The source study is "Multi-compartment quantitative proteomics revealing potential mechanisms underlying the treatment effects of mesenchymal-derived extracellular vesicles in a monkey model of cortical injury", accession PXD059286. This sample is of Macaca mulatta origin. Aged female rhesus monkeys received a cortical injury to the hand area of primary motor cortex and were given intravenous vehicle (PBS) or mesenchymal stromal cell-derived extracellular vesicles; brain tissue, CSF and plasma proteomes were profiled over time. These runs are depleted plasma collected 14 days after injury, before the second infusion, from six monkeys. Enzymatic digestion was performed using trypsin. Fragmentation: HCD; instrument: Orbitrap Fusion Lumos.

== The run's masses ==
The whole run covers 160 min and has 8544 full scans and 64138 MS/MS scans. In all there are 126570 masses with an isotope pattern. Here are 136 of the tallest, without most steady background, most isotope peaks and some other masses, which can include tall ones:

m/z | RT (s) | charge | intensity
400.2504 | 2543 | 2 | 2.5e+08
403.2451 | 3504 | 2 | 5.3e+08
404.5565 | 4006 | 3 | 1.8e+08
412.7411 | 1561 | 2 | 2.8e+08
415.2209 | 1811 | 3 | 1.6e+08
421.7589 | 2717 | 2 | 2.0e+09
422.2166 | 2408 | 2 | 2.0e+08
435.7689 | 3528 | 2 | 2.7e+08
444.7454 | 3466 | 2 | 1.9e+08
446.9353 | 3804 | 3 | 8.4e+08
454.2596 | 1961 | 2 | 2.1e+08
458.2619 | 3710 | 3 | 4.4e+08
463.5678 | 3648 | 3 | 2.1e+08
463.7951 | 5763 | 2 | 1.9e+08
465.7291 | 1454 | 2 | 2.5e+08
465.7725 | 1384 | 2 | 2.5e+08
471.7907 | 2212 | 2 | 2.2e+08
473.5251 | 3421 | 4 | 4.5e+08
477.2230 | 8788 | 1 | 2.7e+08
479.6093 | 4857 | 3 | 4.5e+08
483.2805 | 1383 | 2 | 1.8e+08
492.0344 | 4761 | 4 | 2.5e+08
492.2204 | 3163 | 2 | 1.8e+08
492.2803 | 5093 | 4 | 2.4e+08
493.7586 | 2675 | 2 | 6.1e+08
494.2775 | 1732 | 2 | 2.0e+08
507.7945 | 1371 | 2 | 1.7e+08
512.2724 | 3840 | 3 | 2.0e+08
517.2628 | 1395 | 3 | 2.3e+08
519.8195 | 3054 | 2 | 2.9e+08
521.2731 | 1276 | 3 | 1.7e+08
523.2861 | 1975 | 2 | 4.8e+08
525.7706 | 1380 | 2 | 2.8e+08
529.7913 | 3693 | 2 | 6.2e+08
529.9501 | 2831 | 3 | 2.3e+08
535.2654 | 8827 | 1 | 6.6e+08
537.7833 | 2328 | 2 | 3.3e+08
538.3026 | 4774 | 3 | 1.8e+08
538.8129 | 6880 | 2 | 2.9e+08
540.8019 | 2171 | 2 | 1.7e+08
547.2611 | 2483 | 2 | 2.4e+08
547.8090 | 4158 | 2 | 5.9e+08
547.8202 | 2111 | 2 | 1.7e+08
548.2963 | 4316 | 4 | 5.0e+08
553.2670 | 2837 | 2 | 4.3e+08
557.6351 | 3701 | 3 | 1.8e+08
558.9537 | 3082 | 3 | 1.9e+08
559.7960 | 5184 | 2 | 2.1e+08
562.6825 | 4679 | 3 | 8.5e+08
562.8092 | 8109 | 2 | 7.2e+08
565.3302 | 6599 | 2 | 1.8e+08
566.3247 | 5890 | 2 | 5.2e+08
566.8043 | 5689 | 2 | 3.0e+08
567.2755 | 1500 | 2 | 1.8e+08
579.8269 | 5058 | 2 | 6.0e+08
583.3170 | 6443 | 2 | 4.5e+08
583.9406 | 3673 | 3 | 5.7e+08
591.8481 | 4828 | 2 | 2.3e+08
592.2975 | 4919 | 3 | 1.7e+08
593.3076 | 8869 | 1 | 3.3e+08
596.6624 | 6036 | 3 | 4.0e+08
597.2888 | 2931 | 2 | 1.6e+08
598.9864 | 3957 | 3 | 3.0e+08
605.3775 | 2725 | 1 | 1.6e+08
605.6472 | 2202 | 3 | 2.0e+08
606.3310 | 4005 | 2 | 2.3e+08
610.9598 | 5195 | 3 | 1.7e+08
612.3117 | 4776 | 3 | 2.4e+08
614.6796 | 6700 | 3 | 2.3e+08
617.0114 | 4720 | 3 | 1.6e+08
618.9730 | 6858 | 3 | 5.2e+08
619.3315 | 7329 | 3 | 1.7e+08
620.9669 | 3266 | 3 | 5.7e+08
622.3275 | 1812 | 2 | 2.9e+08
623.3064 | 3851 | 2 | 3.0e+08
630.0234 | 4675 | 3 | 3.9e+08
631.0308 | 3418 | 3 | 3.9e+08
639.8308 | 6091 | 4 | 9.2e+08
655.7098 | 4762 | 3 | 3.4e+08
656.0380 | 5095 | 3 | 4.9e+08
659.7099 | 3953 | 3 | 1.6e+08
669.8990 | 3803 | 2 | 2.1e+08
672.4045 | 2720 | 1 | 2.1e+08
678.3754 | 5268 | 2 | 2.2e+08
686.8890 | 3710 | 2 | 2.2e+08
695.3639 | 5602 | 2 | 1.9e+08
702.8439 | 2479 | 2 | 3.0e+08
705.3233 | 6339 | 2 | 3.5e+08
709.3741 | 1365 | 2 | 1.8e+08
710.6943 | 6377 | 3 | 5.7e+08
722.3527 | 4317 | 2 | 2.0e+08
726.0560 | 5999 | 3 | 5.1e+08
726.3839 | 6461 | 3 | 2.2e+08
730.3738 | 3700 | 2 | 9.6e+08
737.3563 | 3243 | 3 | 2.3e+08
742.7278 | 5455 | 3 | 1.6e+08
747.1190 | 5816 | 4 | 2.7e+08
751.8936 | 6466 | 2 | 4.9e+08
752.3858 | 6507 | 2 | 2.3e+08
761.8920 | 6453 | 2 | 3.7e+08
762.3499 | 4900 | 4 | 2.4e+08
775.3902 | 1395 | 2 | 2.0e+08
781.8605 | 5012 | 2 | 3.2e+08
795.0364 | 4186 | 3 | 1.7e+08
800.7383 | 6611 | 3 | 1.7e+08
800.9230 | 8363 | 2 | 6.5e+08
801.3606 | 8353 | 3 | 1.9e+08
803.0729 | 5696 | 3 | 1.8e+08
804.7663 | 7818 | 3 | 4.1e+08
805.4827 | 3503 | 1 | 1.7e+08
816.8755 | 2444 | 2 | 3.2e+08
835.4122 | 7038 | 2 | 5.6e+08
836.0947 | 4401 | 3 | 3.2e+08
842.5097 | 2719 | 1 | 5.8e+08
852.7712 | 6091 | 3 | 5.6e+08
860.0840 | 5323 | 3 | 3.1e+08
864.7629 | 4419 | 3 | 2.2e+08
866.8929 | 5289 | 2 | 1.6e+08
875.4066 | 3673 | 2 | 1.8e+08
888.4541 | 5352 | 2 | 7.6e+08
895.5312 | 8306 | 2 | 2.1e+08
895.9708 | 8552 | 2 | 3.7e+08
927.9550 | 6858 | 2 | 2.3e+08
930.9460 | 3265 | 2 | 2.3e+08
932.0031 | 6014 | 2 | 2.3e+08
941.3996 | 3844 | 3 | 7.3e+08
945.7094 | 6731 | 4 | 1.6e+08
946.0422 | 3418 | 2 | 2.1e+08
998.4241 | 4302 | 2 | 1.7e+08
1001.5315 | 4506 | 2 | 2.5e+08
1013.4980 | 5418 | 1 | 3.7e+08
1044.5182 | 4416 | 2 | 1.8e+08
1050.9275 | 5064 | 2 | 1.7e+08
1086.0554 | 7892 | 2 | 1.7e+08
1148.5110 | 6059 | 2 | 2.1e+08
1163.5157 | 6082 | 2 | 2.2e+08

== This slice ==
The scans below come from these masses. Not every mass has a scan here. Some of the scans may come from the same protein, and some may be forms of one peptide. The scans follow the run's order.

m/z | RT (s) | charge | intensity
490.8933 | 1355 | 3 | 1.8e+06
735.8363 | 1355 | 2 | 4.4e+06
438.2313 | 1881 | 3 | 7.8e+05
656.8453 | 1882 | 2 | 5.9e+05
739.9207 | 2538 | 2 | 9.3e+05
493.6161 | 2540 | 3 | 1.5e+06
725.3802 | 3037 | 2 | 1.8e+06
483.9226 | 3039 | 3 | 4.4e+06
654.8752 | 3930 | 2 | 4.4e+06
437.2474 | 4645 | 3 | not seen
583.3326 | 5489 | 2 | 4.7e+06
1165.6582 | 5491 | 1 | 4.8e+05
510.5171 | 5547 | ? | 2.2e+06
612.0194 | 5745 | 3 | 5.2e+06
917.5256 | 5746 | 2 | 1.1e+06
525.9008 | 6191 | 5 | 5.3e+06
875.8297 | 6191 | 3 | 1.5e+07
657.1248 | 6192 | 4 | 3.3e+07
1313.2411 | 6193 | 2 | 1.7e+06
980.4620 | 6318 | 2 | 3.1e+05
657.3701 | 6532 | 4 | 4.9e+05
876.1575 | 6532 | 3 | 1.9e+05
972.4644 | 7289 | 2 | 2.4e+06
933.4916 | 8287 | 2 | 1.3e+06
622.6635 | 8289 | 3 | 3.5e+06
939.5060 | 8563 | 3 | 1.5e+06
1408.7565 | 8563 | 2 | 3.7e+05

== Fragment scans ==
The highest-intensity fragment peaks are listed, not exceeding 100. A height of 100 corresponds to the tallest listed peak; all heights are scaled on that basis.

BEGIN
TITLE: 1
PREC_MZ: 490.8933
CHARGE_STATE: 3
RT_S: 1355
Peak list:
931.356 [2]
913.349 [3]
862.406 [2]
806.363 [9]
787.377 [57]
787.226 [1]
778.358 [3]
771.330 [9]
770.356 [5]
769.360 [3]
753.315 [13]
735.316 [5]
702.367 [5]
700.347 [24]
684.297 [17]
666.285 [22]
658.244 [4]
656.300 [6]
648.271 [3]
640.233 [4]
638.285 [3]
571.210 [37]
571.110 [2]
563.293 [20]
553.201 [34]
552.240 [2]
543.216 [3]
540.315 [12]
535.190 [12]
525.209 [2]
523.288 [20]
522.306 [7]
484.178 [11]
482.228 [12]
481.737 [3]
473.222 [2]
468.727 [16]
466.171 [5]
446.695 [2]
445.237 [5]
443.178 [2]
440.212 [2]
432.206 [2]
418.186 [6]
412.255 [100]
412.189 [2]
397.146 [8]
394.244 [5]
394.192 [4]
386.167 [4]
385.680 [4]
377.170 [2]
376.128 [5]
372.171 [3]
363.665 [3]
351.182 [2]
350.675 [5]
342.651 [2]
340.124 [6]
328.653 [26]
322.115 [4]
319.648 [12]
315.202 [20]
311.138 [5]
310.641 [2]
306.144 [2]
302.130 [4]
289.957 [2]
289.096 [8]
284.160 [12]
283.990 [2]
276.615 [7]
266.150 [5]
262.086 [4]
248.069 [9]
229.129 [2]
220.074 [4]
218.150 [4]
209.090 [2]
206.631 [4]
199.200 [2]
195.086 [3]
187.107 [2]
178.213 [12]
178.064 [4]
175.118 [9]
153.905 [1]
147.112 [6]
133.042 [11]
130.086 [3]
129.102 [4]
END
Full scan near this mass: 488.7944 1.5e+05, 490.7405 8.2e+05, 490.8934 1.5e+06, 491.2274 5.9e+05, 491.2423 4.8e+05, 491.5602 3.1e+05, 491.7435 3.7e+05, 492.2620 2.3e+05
Peptide matches:
1. SDHGSSISC[Carbamidomethyl]QPPAK - confident
Protein: Leucine rich alpha-2-glycoprotein 1 (LRG1, F7HCV8)
Fragment annotation:
- y4, 412.255
- y7, 787.377
- b6, 571.210
- b6-H2O, 553.201
- y6, 700.347
- b7-H2O, 666.285
- y5-NH3, 523.288
- y3, 315.202
- b7, 684.297
- b8-H2O, 753.315
- y5, 540.315
- imm(C(cam)), 133.042
- b5, 484.178
- b8, 771.330
- SC[Carbamidomethyl] internal, 248.069
- C[Carbamidomethyl]Q internal, 289.096
- b4, 397.146
- b3, 340.124
- y1, 147.112
- a7, 656.300
- y6++, 350.675
- PPA internal, 266.150
- y4-H2O, 394.244
- b5-H2O, 466.171
- y7-NH3, 770.356
- SC[Carbamidomethyl]Q internal, 376.128
- y1-H2O, 129.102
- b3-H2O, 322.115
- b8++, 386.167
- y7++, 394.192
- SC[Carbamidomethyl]-CO internal, 220.074
- y7-NH3++, 385.680
- y2, 218.150
- y4++, 206.631
- a6, 543.216
- y7-H2O, 769.360
- b9-H2O, 913.349
- HG internal, 195.086
- y1-NH3, 130.086
- b9, 931.356
- b7++, 342.651

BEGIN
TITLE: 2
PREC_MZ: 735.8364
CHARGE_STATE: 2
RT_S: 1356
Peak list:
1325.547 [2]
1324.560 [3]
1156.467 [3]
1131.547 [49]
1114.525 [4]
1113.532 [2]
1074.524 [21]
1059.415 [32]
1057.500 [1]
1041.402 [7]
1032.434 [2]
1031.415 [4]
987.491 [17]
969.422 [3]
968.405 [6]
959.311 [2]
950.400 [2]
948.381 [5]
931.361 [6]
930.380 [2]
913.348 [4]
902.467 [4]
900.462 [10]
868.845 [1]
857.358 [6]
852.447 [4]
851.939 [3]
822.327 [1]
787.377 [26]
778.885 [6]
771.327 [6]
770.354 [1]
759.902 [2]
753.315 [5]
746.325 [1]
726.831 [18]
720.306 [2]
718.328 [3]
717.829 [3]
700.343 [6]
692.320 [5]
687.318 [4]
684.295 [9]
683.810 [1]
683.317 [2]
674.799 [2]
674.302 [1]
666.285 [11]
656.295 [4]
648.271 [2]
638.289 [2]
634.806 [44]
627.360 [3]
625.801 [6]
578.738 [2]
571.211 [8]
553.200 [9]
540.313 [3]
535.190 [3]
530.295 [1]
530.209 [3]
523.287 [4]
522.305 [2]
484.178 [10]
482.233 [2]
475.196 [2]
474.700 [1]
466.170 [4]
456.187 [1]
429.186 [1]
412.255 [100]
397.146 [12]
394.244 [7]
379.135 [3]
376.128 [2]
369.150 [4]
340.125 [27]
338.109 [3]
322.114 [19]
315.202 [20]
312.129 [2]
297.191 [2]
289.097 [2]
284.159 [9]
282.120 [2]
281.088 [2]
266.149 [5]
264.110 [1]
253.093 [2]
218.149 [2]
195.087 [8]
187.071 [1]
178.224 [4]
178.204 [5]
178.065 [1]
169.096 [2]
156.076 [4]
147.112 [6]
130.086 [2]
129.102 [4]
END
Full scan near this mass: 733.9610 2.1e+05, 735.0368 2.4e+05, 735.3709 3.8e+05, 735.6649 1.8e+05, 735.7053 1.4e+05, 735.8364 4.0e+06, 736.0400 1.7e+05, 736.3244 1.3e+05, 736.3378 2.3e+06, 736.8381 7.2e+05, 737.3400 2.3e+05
Same neutral mass as scan 1, in a different charge state and at about the same time. Recurring here: scan 1's b9, y1, y2, y3, y4, y5, y6 and y7.
Peptide matches:
1. SDHGSSISC[Carbamidomethyl]QPPAK - confident
Protein: Leucine rich alpha-2-glycoprotein 1 (LRG1, F7HCV8)
Fragment annotation:
- y4, 412.255
- y11, 1131.547
- y12++, 634.806
- b10, 1059.415
- b3, 340.125
- y7, 787.377
- y10, 1074.524
- y3, 315.202
- b3-H2O, 322.114
- parent-H2O++, 726.831
- y9, 987.491
- b4, 397.146
- b7-H2O, 666.285
- y8, 900.462
- b5, 484.178
- b7, 684.295
- b6-H2O, 553.200
- HG internal, 195.087
- b6, 571.211
- y4-H2O, 394.244
- b10-H2O, 1041.402
- b8, 771.327
- y6, 700.343
- b9, 931.361
- y1, 147.112
- y12-H2O++, 625.801
- PPA internal, 266.149
- y13++, 692.320
- b8-H2O, 753.315
- y5-NH3, 523.287
- b9-H2O, 913.348
- a10, 1031.415
- a7, 656.295
- y11-NH3, 1114.525
- a4, 369.150
- y1-H2O, 129.102
- b5-H2O, 466.170
- b11, 1156.467
- y5, 540.313
- b13, 1324.560
- b4-H2O, 379.135
- b10++, 530.209
- SC[Carbamidomethyl]Q internal, 376.128
- y11-H2O, 1113.532
- y1-NH3, 130.086
- DH internal, 253.093
- HGS internal, 282.120
- a3, 312.129
- y2, 218.149
- b11++, 578.738
- PA internal, 169.096
- C[Carbamidomethyl]Q internal, 289.097
- y3-H2O, 297.191
- y6-NH3, 683.317
- y7-NH3, 770.354
- a5, 456.187
- y13-NH3++, 683.810
- y10-NH3, 1057.500
- HGS-H2O internal, 264.110

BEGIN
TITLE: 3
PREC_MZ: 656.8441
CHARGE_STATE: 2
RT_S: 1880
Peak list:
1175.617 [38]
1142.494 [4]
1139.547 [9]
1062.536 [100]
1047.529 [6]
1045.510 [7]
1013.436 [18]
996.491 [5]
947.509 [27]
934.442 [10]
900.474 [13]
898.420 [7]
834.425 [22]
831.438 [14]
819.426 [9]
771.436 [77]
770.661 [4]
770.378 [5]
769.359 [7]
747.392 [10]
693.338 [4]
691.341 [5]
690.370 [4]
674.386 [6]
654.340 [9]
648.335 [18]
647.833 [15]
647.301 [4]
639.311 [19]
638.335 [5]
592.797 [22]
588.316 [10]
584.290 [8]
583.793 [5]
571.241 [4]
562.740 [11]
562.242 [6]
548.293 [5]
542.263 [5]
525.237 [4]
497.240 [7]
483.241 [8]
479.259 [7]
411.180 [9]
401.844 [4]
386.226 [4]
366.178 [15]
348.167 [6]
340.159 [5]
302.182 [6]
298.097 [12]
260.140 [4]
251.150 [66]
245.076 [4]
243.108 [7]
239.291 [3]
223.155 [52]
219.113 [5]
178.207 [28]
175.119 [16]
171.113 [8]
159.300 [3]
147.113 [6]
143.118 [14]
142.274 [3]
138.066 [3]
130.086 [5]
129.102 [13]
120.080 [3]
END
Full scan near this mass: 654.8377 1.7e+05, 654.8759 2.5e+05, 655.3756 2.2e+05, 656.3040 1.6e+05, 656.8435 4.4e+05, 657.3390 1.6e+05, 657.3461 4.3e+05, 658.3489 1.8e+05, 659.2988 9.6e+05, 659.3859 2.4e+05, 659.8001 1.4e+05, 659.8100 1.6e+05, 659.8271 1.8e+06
Peptide matches:
1. HLDLSGNC[Carbamidomethyl]LRK - confident
Protein: Leucine rich alpha-2-glycoprotein 1 (LRG1, F7HCV8)
Fragment annotation:
- y9, 1062.536
- b2, 251.150
- a2, 223.155
- y10, 1175.617
- y8, 947.509
- y7, 834.425
- parent-NH3++, 648.335
- parent-H2O++, 647.833
- b3, 366.178
- y1-H2O, 129.102
- y10++, 588.316
- y6, 747.392
- y9-NH3, 1045.510
- b4, 479.259
- b3-H2O, 348.167
- y1, 147.113
- b10++, 583.793
- y1-NH3, 130.086
- y5, 690.370

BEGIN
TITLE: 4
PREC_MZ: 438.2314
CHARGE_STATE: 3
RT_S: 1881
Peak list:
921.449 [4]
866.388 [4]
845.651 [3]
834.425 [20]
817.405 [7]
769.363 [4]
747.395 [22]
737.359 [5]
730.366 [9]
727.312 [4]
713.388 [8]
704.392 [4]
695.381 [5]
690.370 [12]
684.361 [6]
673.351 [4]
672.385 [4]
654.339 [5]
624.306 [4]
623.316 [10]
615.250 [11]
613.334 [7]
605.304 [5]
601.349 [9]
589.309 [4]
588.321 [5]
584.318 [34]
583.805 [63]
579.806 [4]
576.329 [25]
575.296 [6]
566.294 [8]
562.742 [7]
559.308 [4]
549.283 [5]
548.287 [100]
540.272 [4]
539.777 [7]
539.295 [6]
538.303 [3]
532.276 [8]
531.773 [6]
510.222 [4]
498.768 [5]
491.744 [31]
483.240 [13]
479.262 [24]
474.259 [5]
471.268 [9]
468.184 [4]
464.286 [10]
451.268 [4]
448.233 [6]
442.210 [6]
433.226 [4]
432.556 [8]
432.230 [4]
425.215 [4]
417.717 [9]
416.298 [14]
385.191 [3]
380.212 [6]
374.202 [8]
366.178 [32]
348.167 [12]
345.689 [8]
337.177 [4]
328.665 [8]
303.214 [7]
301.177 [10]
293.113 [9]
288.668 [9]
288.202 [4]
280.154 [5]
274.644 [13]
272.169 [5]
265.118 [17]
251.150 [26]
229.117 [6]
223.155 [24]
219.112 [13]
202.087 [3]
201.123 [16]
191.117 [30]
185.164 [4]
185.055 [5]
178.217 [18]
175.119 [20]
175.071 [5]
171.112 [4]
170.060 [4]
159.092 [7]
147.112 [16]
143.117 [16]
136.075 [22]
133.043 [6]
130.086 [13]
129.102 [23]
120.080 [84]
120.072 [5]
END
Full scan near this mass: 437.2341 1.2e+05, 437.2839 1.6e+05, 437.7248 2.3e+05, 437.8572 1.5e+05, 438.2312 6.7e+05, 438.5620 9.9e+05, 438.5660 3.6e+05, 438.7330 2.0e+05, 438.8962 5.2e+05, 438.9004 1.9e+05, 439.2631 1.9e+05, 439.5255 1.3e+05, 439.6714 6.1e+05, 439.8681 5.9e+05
The same neutral mass as scan 3, in a different charge state and at about the same time. Shared peaks include that scan's b2, b3, b4, y1, y5, y6, y7 and y10++.
Peptide matches:
1. HLDLSGNC[Carbamidomethyl]LRK - confident
Protein: Leucine rich alpha-2-glycoprotein 1 (LRG1, F7HCV8)
Fragment annotation:
- b5-H2O, 548.287
- b3, 366.178
- b2, 251.150
- y4, 576.329
- a2, 223.155
- b4, 479.262
- y1-H2O, 129.102
- y6, 747.395
- y7, 834.425
- y1, 147.112
- LS internal, 201.123
- y3, 416.298
- y1-NH3, 130.086
- b5-H2O++, 274.644
- b3-H2O, 348.167
- y5, 690.370
- b6, 623.316
- y4++, 288.668
- y7++, 417.717
- y6-NH3, 730.366
- parent-NH3+++, 432.556
- y5++, 345.689
- y6++, 374.202
- b5, 566.294
- y2, 303.214
- y7-NH3, 817.405
- imm(C(cam)), 133.043
- y9++, 531.773
- LD internal, 229.117
- y10++, 588.321
- y4-NH3++, 280.154
- b7, 737.359
- y8++, 474.259
- b6-H2O, 605.304
- y5-NH3, 673.351
- y5-NH3++, 337.177
- parent-H2O+++, 432.230
- y4-NH3, 559.308
- y10-NH3++, 579.806
- a4, 451.268
- a5, 538.303

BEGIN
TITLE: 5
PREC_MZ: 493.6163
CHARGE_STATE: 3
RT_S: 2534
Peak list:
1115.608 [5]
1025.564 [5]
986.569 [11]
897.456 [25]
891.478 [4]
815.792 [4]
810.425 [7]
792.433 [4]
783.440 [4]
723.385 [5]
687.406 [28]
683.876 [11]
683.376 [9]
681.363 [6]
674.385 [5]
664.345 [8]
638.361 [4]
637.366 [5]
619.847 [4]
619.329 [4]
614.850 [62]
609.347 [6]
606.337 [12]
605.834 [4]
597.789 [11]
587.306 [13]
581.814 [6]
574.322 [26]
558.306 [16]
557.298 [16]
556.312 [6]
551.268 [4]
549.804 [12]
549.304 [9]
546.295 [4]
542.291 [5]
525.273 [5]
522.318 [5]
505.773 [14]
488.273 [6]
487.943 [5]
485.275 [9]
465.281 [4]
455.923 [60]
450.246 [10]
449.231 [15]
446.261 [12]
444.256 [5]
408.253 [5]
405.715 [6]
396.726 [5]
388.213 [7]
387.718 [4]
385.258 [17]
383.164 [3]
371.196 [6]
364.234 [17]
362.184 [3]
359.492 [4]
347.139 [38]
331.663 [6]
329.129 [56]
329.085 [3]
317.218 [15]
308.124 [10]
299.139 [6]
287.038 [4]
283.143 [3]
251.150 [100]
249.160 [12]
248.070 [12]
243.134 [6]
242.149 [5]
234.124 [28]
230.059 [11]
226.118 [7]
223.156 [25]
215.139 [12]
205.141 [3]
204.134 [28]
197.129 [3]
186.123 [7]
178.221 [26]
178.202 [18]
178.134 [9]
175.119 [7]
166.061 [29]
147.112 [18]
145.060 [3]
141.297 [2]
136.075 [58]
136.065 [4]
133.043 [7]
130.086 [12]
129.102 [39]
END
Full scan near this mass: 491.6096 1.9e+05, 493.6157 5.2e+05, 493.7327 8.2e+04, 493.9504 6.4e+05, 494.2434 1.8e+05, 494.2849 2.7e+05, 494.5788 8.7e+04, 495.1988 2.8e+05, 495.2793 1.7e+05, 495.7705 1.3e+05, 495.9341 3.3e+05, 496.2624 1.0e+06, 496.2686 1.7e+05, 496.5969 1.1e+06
Peptide matches:
1. LHLEGNKLQELGK - confident
Protein: Leucine rich alpha-2-glycoprotein 1 (LRG1, F7HCV8)
Fragment annotation:
- b2, 251.150
- y11++, 614.850
- y12+++, 455.923
- y1-H2O, 129.102
- y2, 204.134
- y6, 687.406
- y5, 574.322
- a2, 223.156
- y1, 147.112
- b3, 364.234
- y10++, 558.306
- y5-NH3, 557.298
- y3, 317.218
- LE-CO internal, 215.139
- y4, 446.261
- y10-H2O++ iso1, 549.804
- y1-NH3, 130.086
- y11-NH3++, 606.337
- y9, 986.569
- y12++ iso1, 683.876
- y9-NH3++, 485.275
- y10-H2O++, 549.304
- y12++, 683.376
- b6, 664.345
- b7-NH3++, 388.213
- y2-H2O, 186.123
- LE internal, 243.134
- y5-H2O, 556.312
- LQE internal, 371.196
- parent-NH3+++ iso1, 488.273
- b10++, 581.814
- LQ internal, 242.149
- y10, 1115.608
- b7++, 396.726
- parent-NH3+++, 487.943
- y7++, 408.253
- b8-H2O++, 444.256
- b7-H2O++, 387.718
- b11++, 638.361
- y8++, 465.281
- b7, 792.433
- y11-H2O++, 605.834
Likely also present: SGYYLSSNSHPLR, 3+, precursor 494.24. Ions: b2 145.060, y1 175.119, b3 308.124, y3 385.258, y4 522.318, y5 609.347, y6 723.385, y7 810.425, y8 897.456

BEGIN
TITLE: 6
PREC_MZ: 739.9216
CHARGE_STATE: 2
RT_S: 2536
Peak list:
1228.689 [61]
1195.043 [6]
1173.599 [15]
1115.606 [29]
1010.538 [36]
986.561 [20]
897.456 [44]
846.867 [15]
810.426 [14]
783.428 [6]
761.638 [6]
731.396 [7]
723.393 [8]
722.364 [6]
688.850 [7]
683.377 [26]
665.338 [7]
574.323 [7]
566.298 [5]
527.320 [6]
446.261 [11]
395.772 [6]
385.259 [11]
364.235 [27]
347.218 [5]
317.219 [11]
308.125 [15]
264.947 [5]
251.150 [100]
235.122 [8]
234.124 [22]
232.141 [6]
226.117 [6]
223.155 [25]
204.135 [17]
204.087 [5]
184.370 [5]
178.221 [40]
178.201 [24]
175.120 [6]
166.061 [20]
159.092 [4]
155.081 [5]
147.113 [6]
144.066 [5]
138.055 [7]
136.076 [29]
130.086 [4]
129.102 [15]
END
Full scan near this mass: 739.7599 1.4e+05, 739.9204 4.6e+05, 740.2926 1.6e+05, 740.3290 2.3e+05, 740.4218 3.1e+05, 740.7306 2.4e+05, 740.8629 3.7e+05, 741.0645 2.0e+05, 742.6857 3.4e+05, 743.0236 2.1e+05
Same neutral mass as scan 5, at another charge and at about the same time. Shared peaks include scan 5's y1, y2, y3, y4, y5, y9, y10 and y12++.
Peptide matches:
1. LHLEGNKLQELGK - confident
Protein: Leucine rich alpha-2-glycoprotein 1 (LRG1, F7HCV8)
Fragment annotation:
- b2, 251.150
- y11, 1228.689
- y10, 1115.606
- b3, 364.235
- y12++, 683.377
- a2, 223.155
- y9, 986.561
- y2, 204.135
- y1-H2O, 129.102
- y3, 317.219
- y4, 446.261
- y5, 574.323
- y1, 147.113
- y1-NH3, 130.086
Likely also present: SGYYLSSNSHPLR, 2+, precursor 740.86. Ions: y1 175.120, b3 308.125, y3 385.259, y6 723.393, y7 810.426, y8 897.456, y9 1010.538, y10 1173.599

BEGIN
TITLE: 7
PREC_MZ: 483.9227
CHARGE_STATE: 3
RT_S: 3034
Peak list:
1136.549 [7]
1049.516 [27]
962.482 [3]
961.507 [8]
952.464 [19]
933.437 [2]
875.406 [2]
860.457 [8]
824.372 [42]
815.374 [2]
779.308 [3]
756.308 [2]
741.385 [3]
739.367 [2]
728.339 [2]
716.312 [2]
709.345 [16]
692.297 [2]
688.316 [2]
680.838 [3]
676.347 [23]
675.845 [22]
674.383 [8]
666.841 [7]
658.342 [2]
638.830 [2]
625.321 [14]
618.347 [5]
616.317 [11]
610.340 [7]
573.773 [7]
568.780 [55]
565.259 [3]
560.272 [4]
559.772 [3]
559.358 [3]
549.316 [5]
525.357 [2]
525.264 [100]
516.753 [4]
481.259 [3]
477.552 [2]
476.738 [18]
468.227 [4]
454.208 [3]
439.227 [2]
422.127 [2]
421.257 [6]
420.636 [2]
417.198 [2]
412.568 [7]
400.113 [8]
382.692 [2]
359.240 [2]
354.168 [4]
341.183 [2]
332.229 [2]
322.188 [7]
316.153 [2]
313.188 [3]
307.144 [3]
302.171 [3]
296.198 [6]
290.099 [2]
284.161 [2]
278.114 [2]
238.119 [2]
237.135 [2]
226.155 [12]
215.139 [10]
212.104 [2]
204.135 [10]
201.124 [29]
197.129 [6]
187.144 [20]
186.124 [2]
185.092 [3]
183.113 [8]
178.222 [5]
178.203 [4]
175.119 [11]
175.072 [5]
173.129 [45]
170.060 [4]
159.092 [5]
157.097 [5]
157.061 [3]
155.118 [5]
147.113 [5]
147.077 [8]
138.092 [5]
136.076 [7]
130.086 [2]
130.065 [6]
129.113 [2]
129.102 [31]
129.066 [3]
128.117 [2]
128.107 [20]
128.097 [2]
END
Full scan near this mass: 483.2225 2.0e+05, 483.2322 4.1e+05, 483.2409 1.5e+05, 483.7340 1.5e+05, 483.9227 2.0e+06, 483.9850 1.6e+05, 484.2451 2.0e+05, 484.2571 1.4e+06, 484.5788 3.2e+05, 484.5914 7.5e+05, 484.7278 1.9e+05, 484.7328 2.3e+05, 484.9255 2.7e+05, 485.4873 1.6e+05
Peptide matches:
1. VTLSPKDC[Carbamidomethyl]QVFR - confident
Protein: Leucine rich alpha-2-glycoprotein 1 (LRG1, F7HCV8)
Fragment annotation:
- y8++, 525.264
- y9++, 568.780
- a2, 173.129
- y6, 824.372
- b2, 201.124
- y8, 1049.516
- y11++ iso1, 676.347
- y11++, 675.845
- TL-CO internal, 187.144
- y7, 952.464
- y7++, 476.738
- y5, 709.345
- y10++, 625.321
- PK internal, 226.155
- y10-H2O++, 616.317
- y1, 175.119
- TL internal, 215.139
- b2-H2O, 183.113
- y9, 1136.549
- y11-H2O++, 666.841
- y2, 322.188
- b3-H2O, 296.198
- y3, 421.257
- TL-H2O internal, 197.129
- SP-CO internal, 157.097
- y4, 549.316
- y9-NH3++, 560.272
- y8-NH3++, 516.753
- y7-NH3++, 468.227
- y9-H2O++, 559.772
- SP internal, 185.092
- SPK internal, 313.188
- TLS internal, 302.171
- PKD internal, 341.183
- TLS-H2O internal, 284.161
- imm(R), 129.113
- PKDC[Carbamidomethyl]QV internal, 728.339

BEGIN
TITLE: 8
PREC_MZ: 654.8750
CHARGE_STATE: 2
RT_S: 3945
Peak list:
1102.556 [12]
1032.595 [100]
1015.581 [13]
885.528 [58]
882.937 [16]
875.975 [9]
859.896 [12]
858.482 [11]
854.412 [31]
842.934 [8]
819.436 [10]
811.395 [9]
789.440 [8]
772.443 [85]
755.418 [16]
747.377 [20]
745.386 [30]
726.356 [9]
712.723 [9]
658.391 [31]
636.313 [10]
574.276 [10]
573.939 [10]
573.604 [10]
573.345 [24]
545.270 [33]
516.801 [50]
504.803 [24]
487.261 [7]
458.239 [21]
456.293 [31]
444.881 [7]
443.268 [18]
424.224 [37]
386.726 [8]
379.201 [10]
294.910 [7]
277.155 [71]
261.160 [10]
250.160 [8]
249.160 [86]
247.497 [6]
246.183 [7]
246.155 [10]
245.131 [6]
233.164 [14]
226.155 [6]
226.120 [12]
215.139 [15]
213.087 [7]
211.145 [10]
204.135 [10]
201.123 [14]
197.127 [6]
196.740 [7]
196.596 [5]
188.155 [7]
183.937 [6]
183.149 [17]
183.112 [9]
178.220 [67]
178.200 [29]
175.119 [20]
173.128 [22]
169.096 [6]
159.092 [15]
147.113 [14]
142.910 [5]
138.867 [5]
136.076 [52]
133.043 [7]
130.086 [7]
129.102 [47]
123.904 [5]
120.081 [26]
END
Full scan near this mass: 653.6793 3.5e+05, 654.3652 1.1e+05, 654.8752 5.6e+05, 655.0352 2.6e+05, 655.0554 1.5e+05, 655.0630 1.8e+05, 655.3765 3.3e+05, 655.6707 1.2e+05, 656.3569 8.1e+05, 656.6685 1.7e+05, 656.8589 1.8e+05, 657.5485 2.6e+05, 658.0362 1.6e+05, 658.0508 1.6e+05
Peptide matches:
1. YLFLNGNKLAR - confident
Protein: Leucine rich alpha-2-glycoprotein 1 (LRG1, F7HCV8)
Fragment annotation:
- y9, 1032.595
- a2, 249.160
- y7, 772.443
- b2, 277.155
- y8, 885.528
- imm(Y), 136.076
- y9++, 516.801
- b3, 424.224
- imm(F), 120.081
- y10++, 573.345
- y1, 175.119
- y8++, 443.268
- y7-NH3, 755.418
- LF-CO internal, 233.164
- y2, 246.155
- LF internal, 261.160
- y7++, 386.726

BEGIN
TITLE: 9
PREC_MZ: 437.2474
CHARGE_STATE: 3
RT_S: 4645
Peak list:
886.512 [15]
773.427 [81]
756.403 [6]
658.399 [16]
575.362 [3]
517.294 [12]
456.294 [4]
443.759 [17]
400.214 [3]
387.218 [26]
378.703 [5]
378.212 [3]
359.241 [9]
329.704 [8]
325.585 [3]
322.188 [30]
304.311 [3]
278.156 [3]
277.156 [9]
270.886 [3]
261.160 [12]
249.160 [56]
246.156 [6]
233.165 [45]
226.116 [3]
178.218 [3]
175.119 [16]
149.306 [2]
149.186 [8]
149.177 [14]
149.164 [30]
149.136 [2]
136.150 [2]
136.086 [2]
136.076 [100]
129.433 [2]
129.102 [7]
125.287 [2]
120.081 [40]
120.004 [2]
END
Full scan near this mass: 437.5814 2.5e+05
Against scan 8, this peptide measures about 0.98 Da heavier. The peaks in common include that scan's b2, y1 and y2. Shifted by that mass, divided by the ion's charge: that scan's y7 to 773.427, y7++ to 387.218, y8 to 886.512, y8++ to 443.759, y9++ to 517.294.
Peptide matches:
1. YLFLN[Deamidated]GNKLAR - confident
Protein: Leucine rich alpha-2-glycoprotein 1 (LRG1, F7HCV8)
Fragment annotation:
- imm(Y), 136.076
- y7, 773.427
- a2, 249.160
- LF-CO internal, 233.165
- imm(F), 120.081
- y7++, 387.218
- y8++, 443.759
- y6, 658.399
- y1, 175.119
- y8, 886.512
- LF internal, 261.160
- y9++, 517.294
- b2, 277.156
- y3, 359.241
- y6++, 329.704
- y7-NH3, 756.403
- y2, 246.156
- y7-NH3++, 378.703

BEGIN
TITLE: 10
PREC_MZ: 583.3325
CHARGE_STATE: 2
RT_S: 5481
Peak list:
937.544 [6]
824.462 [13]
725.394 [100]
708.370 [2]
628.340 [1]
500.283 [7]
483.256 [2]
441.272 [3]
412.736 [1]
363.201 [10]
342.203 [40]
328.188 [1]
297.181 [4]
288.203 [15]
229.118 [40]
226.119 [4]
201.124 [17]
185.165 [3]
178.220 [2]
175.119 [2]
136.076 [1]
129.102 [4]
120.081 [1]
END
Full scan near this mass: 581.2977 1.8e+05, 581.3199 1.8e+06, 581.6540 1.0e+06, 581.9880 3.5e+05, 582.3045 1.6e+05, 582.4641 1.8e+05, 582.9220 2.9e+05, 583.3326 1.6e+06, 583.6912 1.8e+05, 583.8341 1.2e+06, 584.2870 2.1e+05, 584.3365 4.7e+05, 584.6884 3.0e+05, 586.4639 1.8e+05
Peptide matches:
1. DLLVPQPDLR - confident
Protein: Leucine rich alpha-2-glycoprotein 1 (LRG1, F7HCV8)
Fragment annotation:
- y6, 725.394
- b3, 342.203
- b2, 229.118
- a2, 201.124
- y2, 288.203
- y7, 824.462
- y6++, 363.201
- y4, 500.283
- y8, 937.544
- PQ internal, 226.119
- b4, 441.272
- y4-NH3, 483.256
- y1, 175.119
- y6-NH3, 708.370
- y7++, 412.736
- y5, 628.340

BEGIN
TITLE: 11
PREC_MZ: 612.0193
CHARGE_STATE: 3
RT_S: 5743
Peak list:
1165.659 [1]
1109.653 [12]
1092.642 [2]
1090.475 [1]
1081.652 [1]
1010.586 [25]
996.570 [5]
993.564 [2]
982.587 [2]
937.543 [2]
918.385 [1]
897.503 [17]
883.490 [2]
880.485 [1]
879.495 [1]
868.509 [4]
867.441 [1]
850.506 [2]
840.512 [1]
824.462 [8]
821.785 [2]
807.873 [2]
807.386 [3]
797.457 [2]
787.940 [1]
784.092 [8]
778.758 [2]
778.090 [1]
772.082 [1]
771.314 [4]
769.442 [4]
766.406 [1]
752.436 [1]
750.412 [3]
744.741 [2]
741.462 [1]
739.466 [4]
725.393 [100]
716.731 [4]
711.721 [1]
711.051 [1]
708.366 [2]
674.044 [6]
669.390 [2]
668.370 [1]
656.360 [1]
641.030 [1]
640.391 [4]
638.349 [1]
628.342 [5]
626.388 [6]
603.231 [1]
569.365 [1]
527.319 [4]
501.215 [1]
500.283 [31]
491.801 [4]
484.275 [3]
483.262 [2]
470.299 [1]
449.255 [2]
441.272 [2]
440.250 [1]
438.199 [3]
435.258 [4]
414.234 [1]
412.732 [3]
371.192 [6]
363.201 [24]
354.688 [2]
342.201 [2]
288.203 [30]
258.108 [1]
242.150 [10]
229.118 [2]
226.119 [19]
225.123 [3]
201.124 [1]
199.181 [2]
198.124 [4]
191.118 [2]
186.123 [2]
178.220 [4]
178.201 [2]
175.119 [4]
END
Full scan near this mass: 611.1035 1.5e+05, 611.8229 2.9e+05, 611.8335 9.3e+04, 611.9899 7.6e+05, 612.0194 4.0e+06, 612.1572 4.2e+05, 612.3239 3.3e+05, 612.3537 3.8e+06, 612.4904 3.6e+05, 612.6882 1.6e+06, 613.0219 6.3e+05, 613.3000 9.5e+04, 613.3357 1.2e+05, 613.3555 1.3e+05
Compared with scan 10, the neutral mass is about 668.39 Da heavier. Shared peaks include that scan's y2, y4, y5, y6, y6++, y7, y7++ and y8. Moved by the same mass: that scan's b2 to 897.503 (b8 here), b3 to 1010.586 (b9 here), b4 to 1109.653 (b10 here).
Peptide matches:
1. LQELGKDLLVPQPDLR - confident
Protein: Leucine rich alpha-2-glycoprotein 1 (LRG1, F7HCV8)
Fragment annotation:
- y6, 725.393
- y4, 500.283
- y2, 288.203
- b9, 1010.586
- y6++, 363.201
- PQ internal, 226.119
- b8, 897.503
- b10, 1109.653
- b2, 242.150
- y7, 824.462
- b3, 371.192
- y5, 628.342
- y1, 175.119
- PQ-CO internal, 198.124
- b2-NH3, 225.123
- PQPD internal, 438.199
- b4, 484.275
- y7++, 412.732
- y8, 937.543
- y6-NH3++, 354.688
- DLL internal, 342.201
- a9, 982.587
- y6-NH3, 708.366
- b6, 669.390
- GK internal, 186.123
- b8++, 449.255
- b9-NH3, 993.564
- DL internal, 229.118
- DLLV internal, 441.272
- b8-NH3, 880.485
- DL-CO internal, 201.124
- y10, 1165.659
- LGKD internal, 414.234
- b8-H2O, 879.495
- b7-H2O, 766.406
- QE internal, 258.108
- KDLL internal, 470.299
- b8-H2O++, 440.250

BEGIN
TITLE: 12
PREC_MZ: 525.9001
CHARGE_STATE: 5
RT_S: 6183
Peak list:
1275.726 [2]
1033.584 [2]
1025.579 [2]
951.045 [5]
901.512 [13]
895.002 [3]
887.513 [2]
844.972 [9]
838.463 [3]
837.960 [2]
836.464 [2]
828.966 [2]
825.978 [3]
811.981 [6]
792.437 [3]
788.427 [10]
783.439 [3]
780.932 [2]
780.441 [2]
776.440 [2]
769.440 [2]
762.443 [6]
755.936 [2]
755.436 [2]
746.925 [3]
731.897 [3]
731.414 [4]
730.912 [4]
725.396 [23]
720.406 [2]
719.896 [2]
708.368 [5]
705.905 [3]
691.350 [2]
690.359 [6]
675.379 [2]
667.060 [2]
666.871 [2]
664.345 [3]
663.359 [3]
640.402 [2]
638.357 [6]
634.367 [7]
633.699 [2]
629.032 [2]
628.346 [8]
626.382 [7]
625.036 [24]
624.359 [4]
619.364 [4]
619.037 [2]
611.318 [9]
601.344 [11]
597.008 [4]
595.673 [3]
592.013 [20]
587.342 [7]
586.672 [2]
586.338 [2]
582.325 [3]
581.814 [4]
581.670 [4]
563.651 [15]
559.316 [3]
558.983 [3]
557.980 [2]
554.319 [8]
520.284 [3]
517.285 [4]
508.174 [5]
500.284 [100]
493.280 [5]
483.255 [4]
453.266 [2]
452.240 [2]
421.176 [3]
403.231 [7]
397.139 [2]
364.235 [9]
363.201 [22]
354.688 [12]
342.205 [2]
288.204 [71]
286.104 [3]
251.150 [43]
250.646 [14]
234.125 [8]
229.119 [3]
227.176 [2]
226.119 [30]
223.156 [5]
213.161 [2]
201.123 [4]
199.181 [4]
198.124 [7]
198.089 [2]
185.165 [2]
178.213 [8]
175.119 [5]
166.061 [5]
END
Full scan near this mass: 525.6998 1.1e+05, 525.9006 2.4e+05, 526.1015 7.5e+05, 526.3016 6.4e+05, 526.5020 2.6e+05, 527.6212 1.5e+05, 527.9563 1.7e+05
Relative to scan 11, this peptide measures about 791.43 Da heavier. Shared peaks include that scan's y1, y2, y4, y5, y6 and y6++. Moved by the same mass, divided by the ion's charge: scan 11's b2 to 1033.584 (b9 here), b8++ to 844.972 (b15++ here).
Peptide matches:
1. LHLEGNKLQELGKDLLVPQPDLR - confident
Protein: Leucine rich alpha-2-glycoprotein 1 (LRG1, F7HCV8)
Fragment annotation:
- y4, 500.284
- y2, 288.204
- b2, 251.150
- PQ internal, 226.119
- y6, 725.396
- y6++, 363.201
- b15+++, 563.651
- y4++, 250.646
- b16++, 901.512
- y6-NH3++, 354.688
- b16+++, 601.344
- b14++, 788.427
- b15++, 844.972
- b3, 364.235
- y5-NH3, 611.318
- y5, 628.346
- b17+++, 634.367
- y3, 403.231
- PQ-CO internal, 198.124
- b11++, 638.357
- b17++, 951.045
- a2, 223.156
- y6-NH3, 708.368
- b4, 493.280
- y1, 175.119
- b13++ iso1, 731.414
- DL-CO internal, 201.123
- LL-CO internal, 199.181
- y4-NH3, 483.255
- b13++, 730.912
- b10++, 581.814
- DL internal, 229.119
- b6, 664.345
- b7, 792.437
- b8-H2O, 887.513
- LL internal, 227.176
- b12++, 666.871
- b8++, 453.266
- LV-CO internal, 185.165
- b9, 1033.584
- b15-NH3++, 836.464
- LV internal, 213.161
- DLL internal, 342.205

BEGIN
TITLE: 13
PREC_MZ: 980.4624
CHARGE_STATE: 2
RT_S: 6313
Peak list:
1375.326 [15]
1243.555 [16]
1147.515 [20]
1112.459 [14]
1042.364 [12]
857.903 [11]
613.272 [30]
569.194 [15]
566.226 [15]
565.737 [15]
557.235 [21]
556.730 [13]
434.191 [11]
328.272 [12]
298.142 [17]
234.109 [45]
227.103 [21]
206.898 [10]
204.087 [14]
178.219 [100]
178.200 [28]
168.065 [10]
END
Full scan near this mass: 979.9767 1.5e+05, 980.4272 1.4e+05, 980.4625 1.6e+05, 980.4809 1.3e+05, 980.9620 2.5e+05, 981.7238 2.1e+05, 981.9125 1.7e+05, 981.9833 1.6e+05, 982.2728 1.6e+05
Peptide matches:
1. C[Pyro-carbamidomethyl]AGPEAM[Oxidation]KGQTLLAVAESQ - unlikely
Protein: Leucine rich alpha-2-glycoprotein 1 (LRG1, F7HCV8), if the peptide is right
Fragment annotation:
- y2, 234.109
- b12-H2O++, 613.272
- PEA internal, 298.142
- b12, 1243.555
- b11++, 565.737
- b11-H2O, 1112.459
- b11-H2O++, 556.730
- y4, 434.191

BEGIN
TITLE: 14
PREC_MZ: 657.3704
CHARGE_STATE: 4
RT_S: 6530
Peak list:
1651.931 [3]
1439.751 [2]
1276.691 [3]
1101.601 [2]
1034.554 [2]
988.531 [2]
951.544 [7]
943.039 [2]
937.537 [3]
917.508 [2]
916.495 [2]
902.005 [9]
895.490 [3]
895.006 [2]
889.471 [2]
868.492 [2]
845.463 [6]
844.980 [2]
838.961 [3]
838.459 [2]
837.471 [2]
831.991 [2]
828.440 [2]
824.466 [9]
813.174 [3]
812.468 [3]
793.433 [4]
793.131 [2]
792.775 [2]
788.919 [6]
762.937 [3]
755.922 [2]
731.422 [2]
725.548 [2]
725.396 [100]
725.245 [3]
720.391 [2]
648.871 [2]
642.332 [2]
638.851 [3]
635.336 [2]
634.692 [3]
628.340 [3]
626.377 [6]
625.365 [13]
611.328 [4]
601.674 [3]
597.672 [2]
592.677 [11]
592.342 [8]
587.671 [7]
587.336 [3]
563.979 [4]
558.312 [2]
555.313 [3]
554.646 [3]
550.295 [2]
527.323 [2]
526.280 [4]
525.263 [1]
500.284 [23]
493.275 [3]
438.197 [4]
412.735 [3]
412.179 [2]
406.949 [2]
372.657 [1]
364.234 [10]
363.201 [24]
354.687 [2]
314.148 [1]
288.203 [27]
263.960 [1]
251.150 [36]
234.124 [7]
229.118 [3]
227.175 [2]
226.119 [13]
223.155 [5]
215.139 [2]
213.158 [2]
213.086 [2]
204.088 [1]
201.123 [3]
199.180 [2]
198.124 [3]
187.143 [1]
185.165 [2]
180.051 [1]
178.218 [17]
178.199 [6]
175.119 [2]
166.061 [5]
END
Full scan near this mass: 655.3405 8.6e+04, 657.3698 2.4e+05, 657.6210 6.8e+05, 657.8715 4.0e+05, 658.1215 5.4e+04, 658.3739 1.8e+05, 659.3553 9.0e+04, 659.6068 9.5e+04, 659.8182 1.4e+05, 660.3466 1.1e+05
Relative to scan 12, this peptide measures about 0.99 Da heavier. The peaks in common include that scan's b3, b4, y1, y2, y4, y5, y6 and y6++. Shifted by that mass, divided by the ion's charge: that scan's b7 to 793.433, b9 to 1034.554, b11++ to 638.851, b14++ to 788.919, b15++ to 845.463.
Peptide matches:
1. LHLEGN[Deamidated]KLQELGKDLLVPQPDLR - probable
Protein: Leucine rich alpha-2-glycoprotein 1 (LRG1, F7HCV8)
Fragment annotation:
- y6, 725.396
- b2, 251.150
- y2, 288.203
- y6++, 363.201
- y4, 500.284
- PQ internal, 226.119
- b3, 364.234
- y7, 824.466
- b16++, 902.005
- b17++, 951.544
- b15++, 845.463
- b14++, 788.919
- a2, 223.155
- b14+++, 526.280
- PQPD internal, 438.197
- b15+++, 563.979
- b7, 793.433
- y5, 628.340
- b16+++, 601.674
- DL-CO internal, 201.123
- b4, 493.275
- b11, 1276.691
- y7++, 412.735
- b11++, 638.851
- PQ-CO internal, 198.124
- y8, 937.537
- DL internal, 229.118
- b17+++, 634.692
- PD internal, 213.086
- y21+++, 792.775
- b9, 1034.554
- y1, 175.119
- y22+++, 838.459
- LV-CO internal, 185.165
- LL internal, 227.175
- b8-NH3, 889.471
- b17-NH3++, 943.039
- b5, 550.295
- LV internal, 213.158
- y6-NH3++, 354.687
- LL-CO internal, 199.180

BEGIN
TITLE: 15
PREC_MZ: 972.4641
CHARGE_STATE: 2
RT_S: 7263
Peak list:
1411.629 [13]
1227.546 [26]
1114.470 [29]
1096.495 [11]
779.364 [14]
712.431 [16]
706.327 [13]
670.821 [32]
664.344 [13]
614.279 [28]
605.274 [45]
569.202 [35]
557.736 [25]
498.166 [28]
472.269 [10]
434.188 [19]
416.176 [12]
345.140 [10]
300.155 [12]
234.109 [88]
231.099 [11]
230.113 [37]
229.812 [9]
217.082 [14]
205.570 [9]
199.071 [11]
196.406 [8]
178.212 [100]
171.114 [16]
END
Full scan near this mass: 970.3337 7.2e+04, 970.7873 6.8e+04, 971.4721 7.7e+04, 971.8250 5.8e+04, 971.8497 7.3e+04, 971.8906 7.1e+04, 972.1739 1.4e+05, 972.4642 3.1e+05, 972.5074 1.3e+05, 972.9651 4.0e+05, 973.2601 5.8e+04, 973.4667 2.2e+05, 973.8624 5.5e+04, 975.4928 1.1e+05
Peptide matches:
1. C[Pyro-carbamidomethyl]AGPEAMKGQTLLAVAESQ - unlikely
Protein: Leucine rich alpha-2-glycoprotein 1 (LRG1, F7HCV8), if the peptide is right
Fragment annotation:
- y2, 234.109
- b12-H2O++, 605.274
- QT internal, 230.113
- b6, 569.202
- b13++, 670.821
- b11, 1114.470
- b12++, 614.279
- b5, 498.166
- b12, 1227.546
- b11++, 557.736
- y4, 434.188
- AV internal, 171.114
- y2-NH3, 217.082
- y4-H2O, 416.176
- VAE internal, 300.155
- y3-H2O, 345.140

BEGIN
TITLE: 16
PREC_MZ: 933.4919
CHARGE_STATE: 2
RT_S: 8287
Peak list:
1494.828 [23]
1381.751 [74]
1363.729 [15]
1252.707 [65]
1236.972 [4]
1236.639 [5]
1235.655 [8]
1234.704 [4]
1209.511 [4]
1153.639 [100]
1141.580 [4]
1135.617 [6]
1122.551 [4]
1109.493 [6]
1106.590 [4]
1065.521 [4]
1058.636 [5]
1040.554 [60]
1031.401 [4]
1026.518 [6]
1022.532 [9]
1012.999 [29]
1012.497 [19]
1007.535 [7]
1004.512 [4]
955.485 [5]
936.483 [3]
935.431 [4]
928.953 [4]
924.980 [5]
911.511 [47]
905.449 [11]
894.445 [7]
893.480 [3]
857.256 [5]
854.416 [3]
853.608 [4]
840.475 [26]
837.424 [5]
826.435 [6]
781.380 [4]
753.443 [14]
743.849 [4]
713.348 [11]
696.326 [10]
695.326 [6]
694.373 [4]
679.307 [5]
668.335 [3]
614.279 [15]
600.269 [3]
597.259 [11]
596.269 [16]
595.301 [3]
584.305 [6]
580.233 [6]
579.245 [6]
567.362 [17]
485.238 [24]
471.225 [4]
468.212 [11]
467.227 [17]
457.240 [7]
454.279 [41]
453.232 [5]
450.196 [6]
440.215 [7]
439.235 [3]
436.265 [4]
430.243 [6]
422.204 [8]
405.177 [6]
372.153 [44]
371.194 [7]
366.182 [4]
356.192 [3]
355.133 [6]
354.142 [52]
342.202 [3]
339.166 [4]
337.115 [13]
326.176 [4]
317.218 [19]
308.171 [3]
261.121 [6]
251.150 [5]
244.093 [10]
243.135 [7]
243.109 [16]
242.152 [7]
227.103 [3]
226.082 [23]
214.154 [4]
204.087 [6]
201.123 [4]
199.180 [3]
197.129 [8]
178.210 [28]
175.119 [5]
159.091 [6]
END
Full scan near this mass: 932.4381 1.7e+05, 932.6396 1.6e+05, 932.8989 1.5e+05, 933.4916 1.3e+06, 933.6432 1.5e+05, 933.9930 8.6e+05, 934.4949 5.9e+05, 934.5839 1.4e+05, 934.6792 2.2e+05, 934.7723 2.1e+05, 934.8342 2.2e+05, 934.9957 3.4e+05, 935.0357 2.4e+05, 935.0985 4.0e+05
Peptide matches:
1. ENQLEVLEASWLHGLK - confident
Protein: Leucine rich alpha-2-glycoprotein 1 (LRG1, F7HCV8)
Fragment annotation:
- y10, 1153.639
- y12, 1381.751
- y11, 1252.707
- y9, 1040.554
- b3-H2O, 354.142
- y8, 911.511
- b3, 372.153
- y4, 454.279
- y7, 840.475
- b4, 485.238
- y13, 1494.828
- b2-H2O, 226.082
- y3, 317.218
- b4-H2O, 467.227
- y5, 567.362
- b5-H2O, 596.269
- NQ internal, 243.109
- y12-H2O, 1363.729
- b5, 614.279
- y6, 753.443
- b4-NH3, 468.212
- b5-NH3, 597.259
- b6, 713.348
- b2, 244.093
- b6-NH3, 696.326
- LE internal, 243.135
- QLE internal, 371.194
- a4, 457.240
- QL internal, 242.152
- imm(W), 159.091
- b7, 826.435
- b9, 1026.518
- parent-NH3++, 924.980
- LH internal, 251.150
- y11-H2O, 1234.704
- QL-CO internal, 214.154
- y4-H2O, 436.265
- LHG internal, 308.171
- NQL internal, 356.192
- LEV internal, 342.202

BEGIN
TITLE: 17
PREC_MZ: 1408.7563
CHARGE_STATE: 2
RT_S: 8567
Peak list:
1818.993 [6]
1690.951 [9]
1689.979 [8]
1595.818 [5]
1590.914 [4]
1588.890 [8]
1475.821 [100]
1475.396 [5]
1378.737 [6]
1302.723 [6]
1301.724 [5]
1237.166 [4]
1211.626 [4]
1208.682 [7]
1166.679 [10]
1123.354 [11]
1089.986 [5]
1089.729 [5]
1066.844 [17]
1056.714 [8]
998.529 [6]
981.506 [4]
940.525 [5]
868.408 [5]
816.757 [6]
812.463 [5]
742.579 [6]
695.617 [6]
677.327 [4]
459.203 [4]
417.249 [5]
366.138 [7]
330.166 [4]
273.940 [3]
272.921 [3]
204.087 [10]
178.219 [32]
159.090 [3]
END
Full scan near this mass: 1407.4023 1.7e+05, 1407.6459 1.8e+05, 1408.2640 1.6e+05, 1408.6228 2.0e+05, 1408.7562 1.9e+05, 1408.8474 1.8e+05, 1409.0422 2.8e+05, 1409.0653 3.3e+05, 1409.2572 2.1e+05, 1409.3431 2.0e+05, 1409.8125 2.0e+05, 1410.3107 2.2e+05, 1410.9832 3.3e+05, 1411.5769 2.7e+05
Peptide matches:
1. TLDLAENQLETLPPDLLQGPLQLER - probable
Protein: Leucine rich alpha-2-glycoprotein 1 (LRG1, F7HCV8)
Fragment annotation:
- y13, 1475.821
- y10, 1166.679
- y15, 1689.979
- y14, 1588.890
- y16, 1818.993
- b9, 998.529
- b8-NH3, 868.408
- y7, 812.463
- y3, 417.249
- y8, 940.525
- b9-NH3, 981.506
- b3, 330.166

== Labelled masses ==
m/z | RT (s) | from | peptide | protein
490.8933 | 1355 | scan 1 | SDHGSSISC[Carbamidomethyl]QPPAK | LRG1
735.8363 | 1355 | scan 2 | SDHGSSISC[Carbamidomethyl]QPPAK | LRG1
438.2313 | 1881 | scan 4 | HLDLSGNC[Carbamidomethyl]LRK | LRG1
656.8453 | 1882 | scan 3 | HLDLSGNC[Carbamidomethyl]LRK | LRG1
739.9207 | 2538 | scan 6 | LHLEGNKLQELGK | LRG1
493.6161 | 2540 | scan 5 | LHLEGNKLQELGK | LRG1
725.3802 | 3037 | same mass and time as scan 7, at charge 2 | VTLSPKDC[Carbamidomethyl]QVFR | LRG1
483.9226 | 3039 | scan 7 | VTLSPKDC[Carbamidomethyl]QVFR | LRG1
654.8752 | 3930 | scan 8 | YLFLNGNKLAR | LRG1
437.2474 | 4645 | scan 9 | YLFLN[Deamidated]GNKLAR | LRG1
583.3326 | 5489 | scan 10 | DLLVPQPDLR | LRG1
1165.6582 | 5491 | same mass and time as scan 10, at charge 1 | DLLVPQPDLR | LRG1
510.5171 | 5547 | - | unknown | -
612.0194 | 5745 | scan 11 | LQELGKDLLVPQPDLR | LRG1
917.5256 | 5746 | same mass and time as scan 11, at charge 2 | LQELGKDLLVPQPDLR | LRG1
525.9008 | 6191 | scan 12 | LHLEGNKLQELGKDLLVPQPDLR | LRG1
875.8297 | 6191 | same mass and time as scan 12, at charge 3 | LHLEGNKLQELGKDLLVPQPDLR | LRG1
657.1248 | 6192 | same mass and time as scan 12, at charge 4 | LHLEGNKLQELGKDLLVPQPDLR | LRG1
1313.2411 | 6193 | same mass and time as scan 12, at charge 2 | LHLEGNKLQELGKDLLVPQPDLR | LRG1
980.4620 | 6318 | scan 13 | C[Pyro-carbamidomethyl]AGPEAM[Oxidation]KGQTLLAVAESQ (only a guess) | LRG1, if the peptide is right
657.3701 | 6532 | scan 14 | LHLEGN[Deamidated]KLQELGKDLLVPQPDLR | LRG1
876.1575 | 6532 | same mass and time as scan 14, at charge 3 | LHLEGN[Deamidated]KLQELGKDLLVPQPDLR | LRG1
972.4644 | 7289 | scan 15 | C[Pyro-carbamidomethyl]AGPEAMKGQTLLAVAESQ (only a guess) | LRG1, if the peptide is right
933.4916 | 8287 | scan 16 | ENQLEVLEASWLHGLK | LRG1
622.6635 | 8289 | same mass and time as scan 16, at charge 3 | ENQLEVLEASWLHGLK | LRG1
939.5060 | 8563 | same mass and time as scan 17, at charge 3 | TLDLAENQLETLPPDLLQGPLQLER | LRG1
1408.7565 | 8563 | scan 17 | TLDLAENQLETLPPDLLQGPLQLER | LRG1

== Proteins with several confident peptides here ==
- Scans 1, 2, 3, 4, 5, 6, 7, 8, 9, 10, 11, 12, 14, 16 and 17: 10 peptides of Leucine rich alpha-2-glycoprotein 1 (LRG1, F7HCV8). These scans cover residues 72-97, 185-200, 204-214 and 228-286 of its 383 residues. Scans 13 and 15 may belong here too.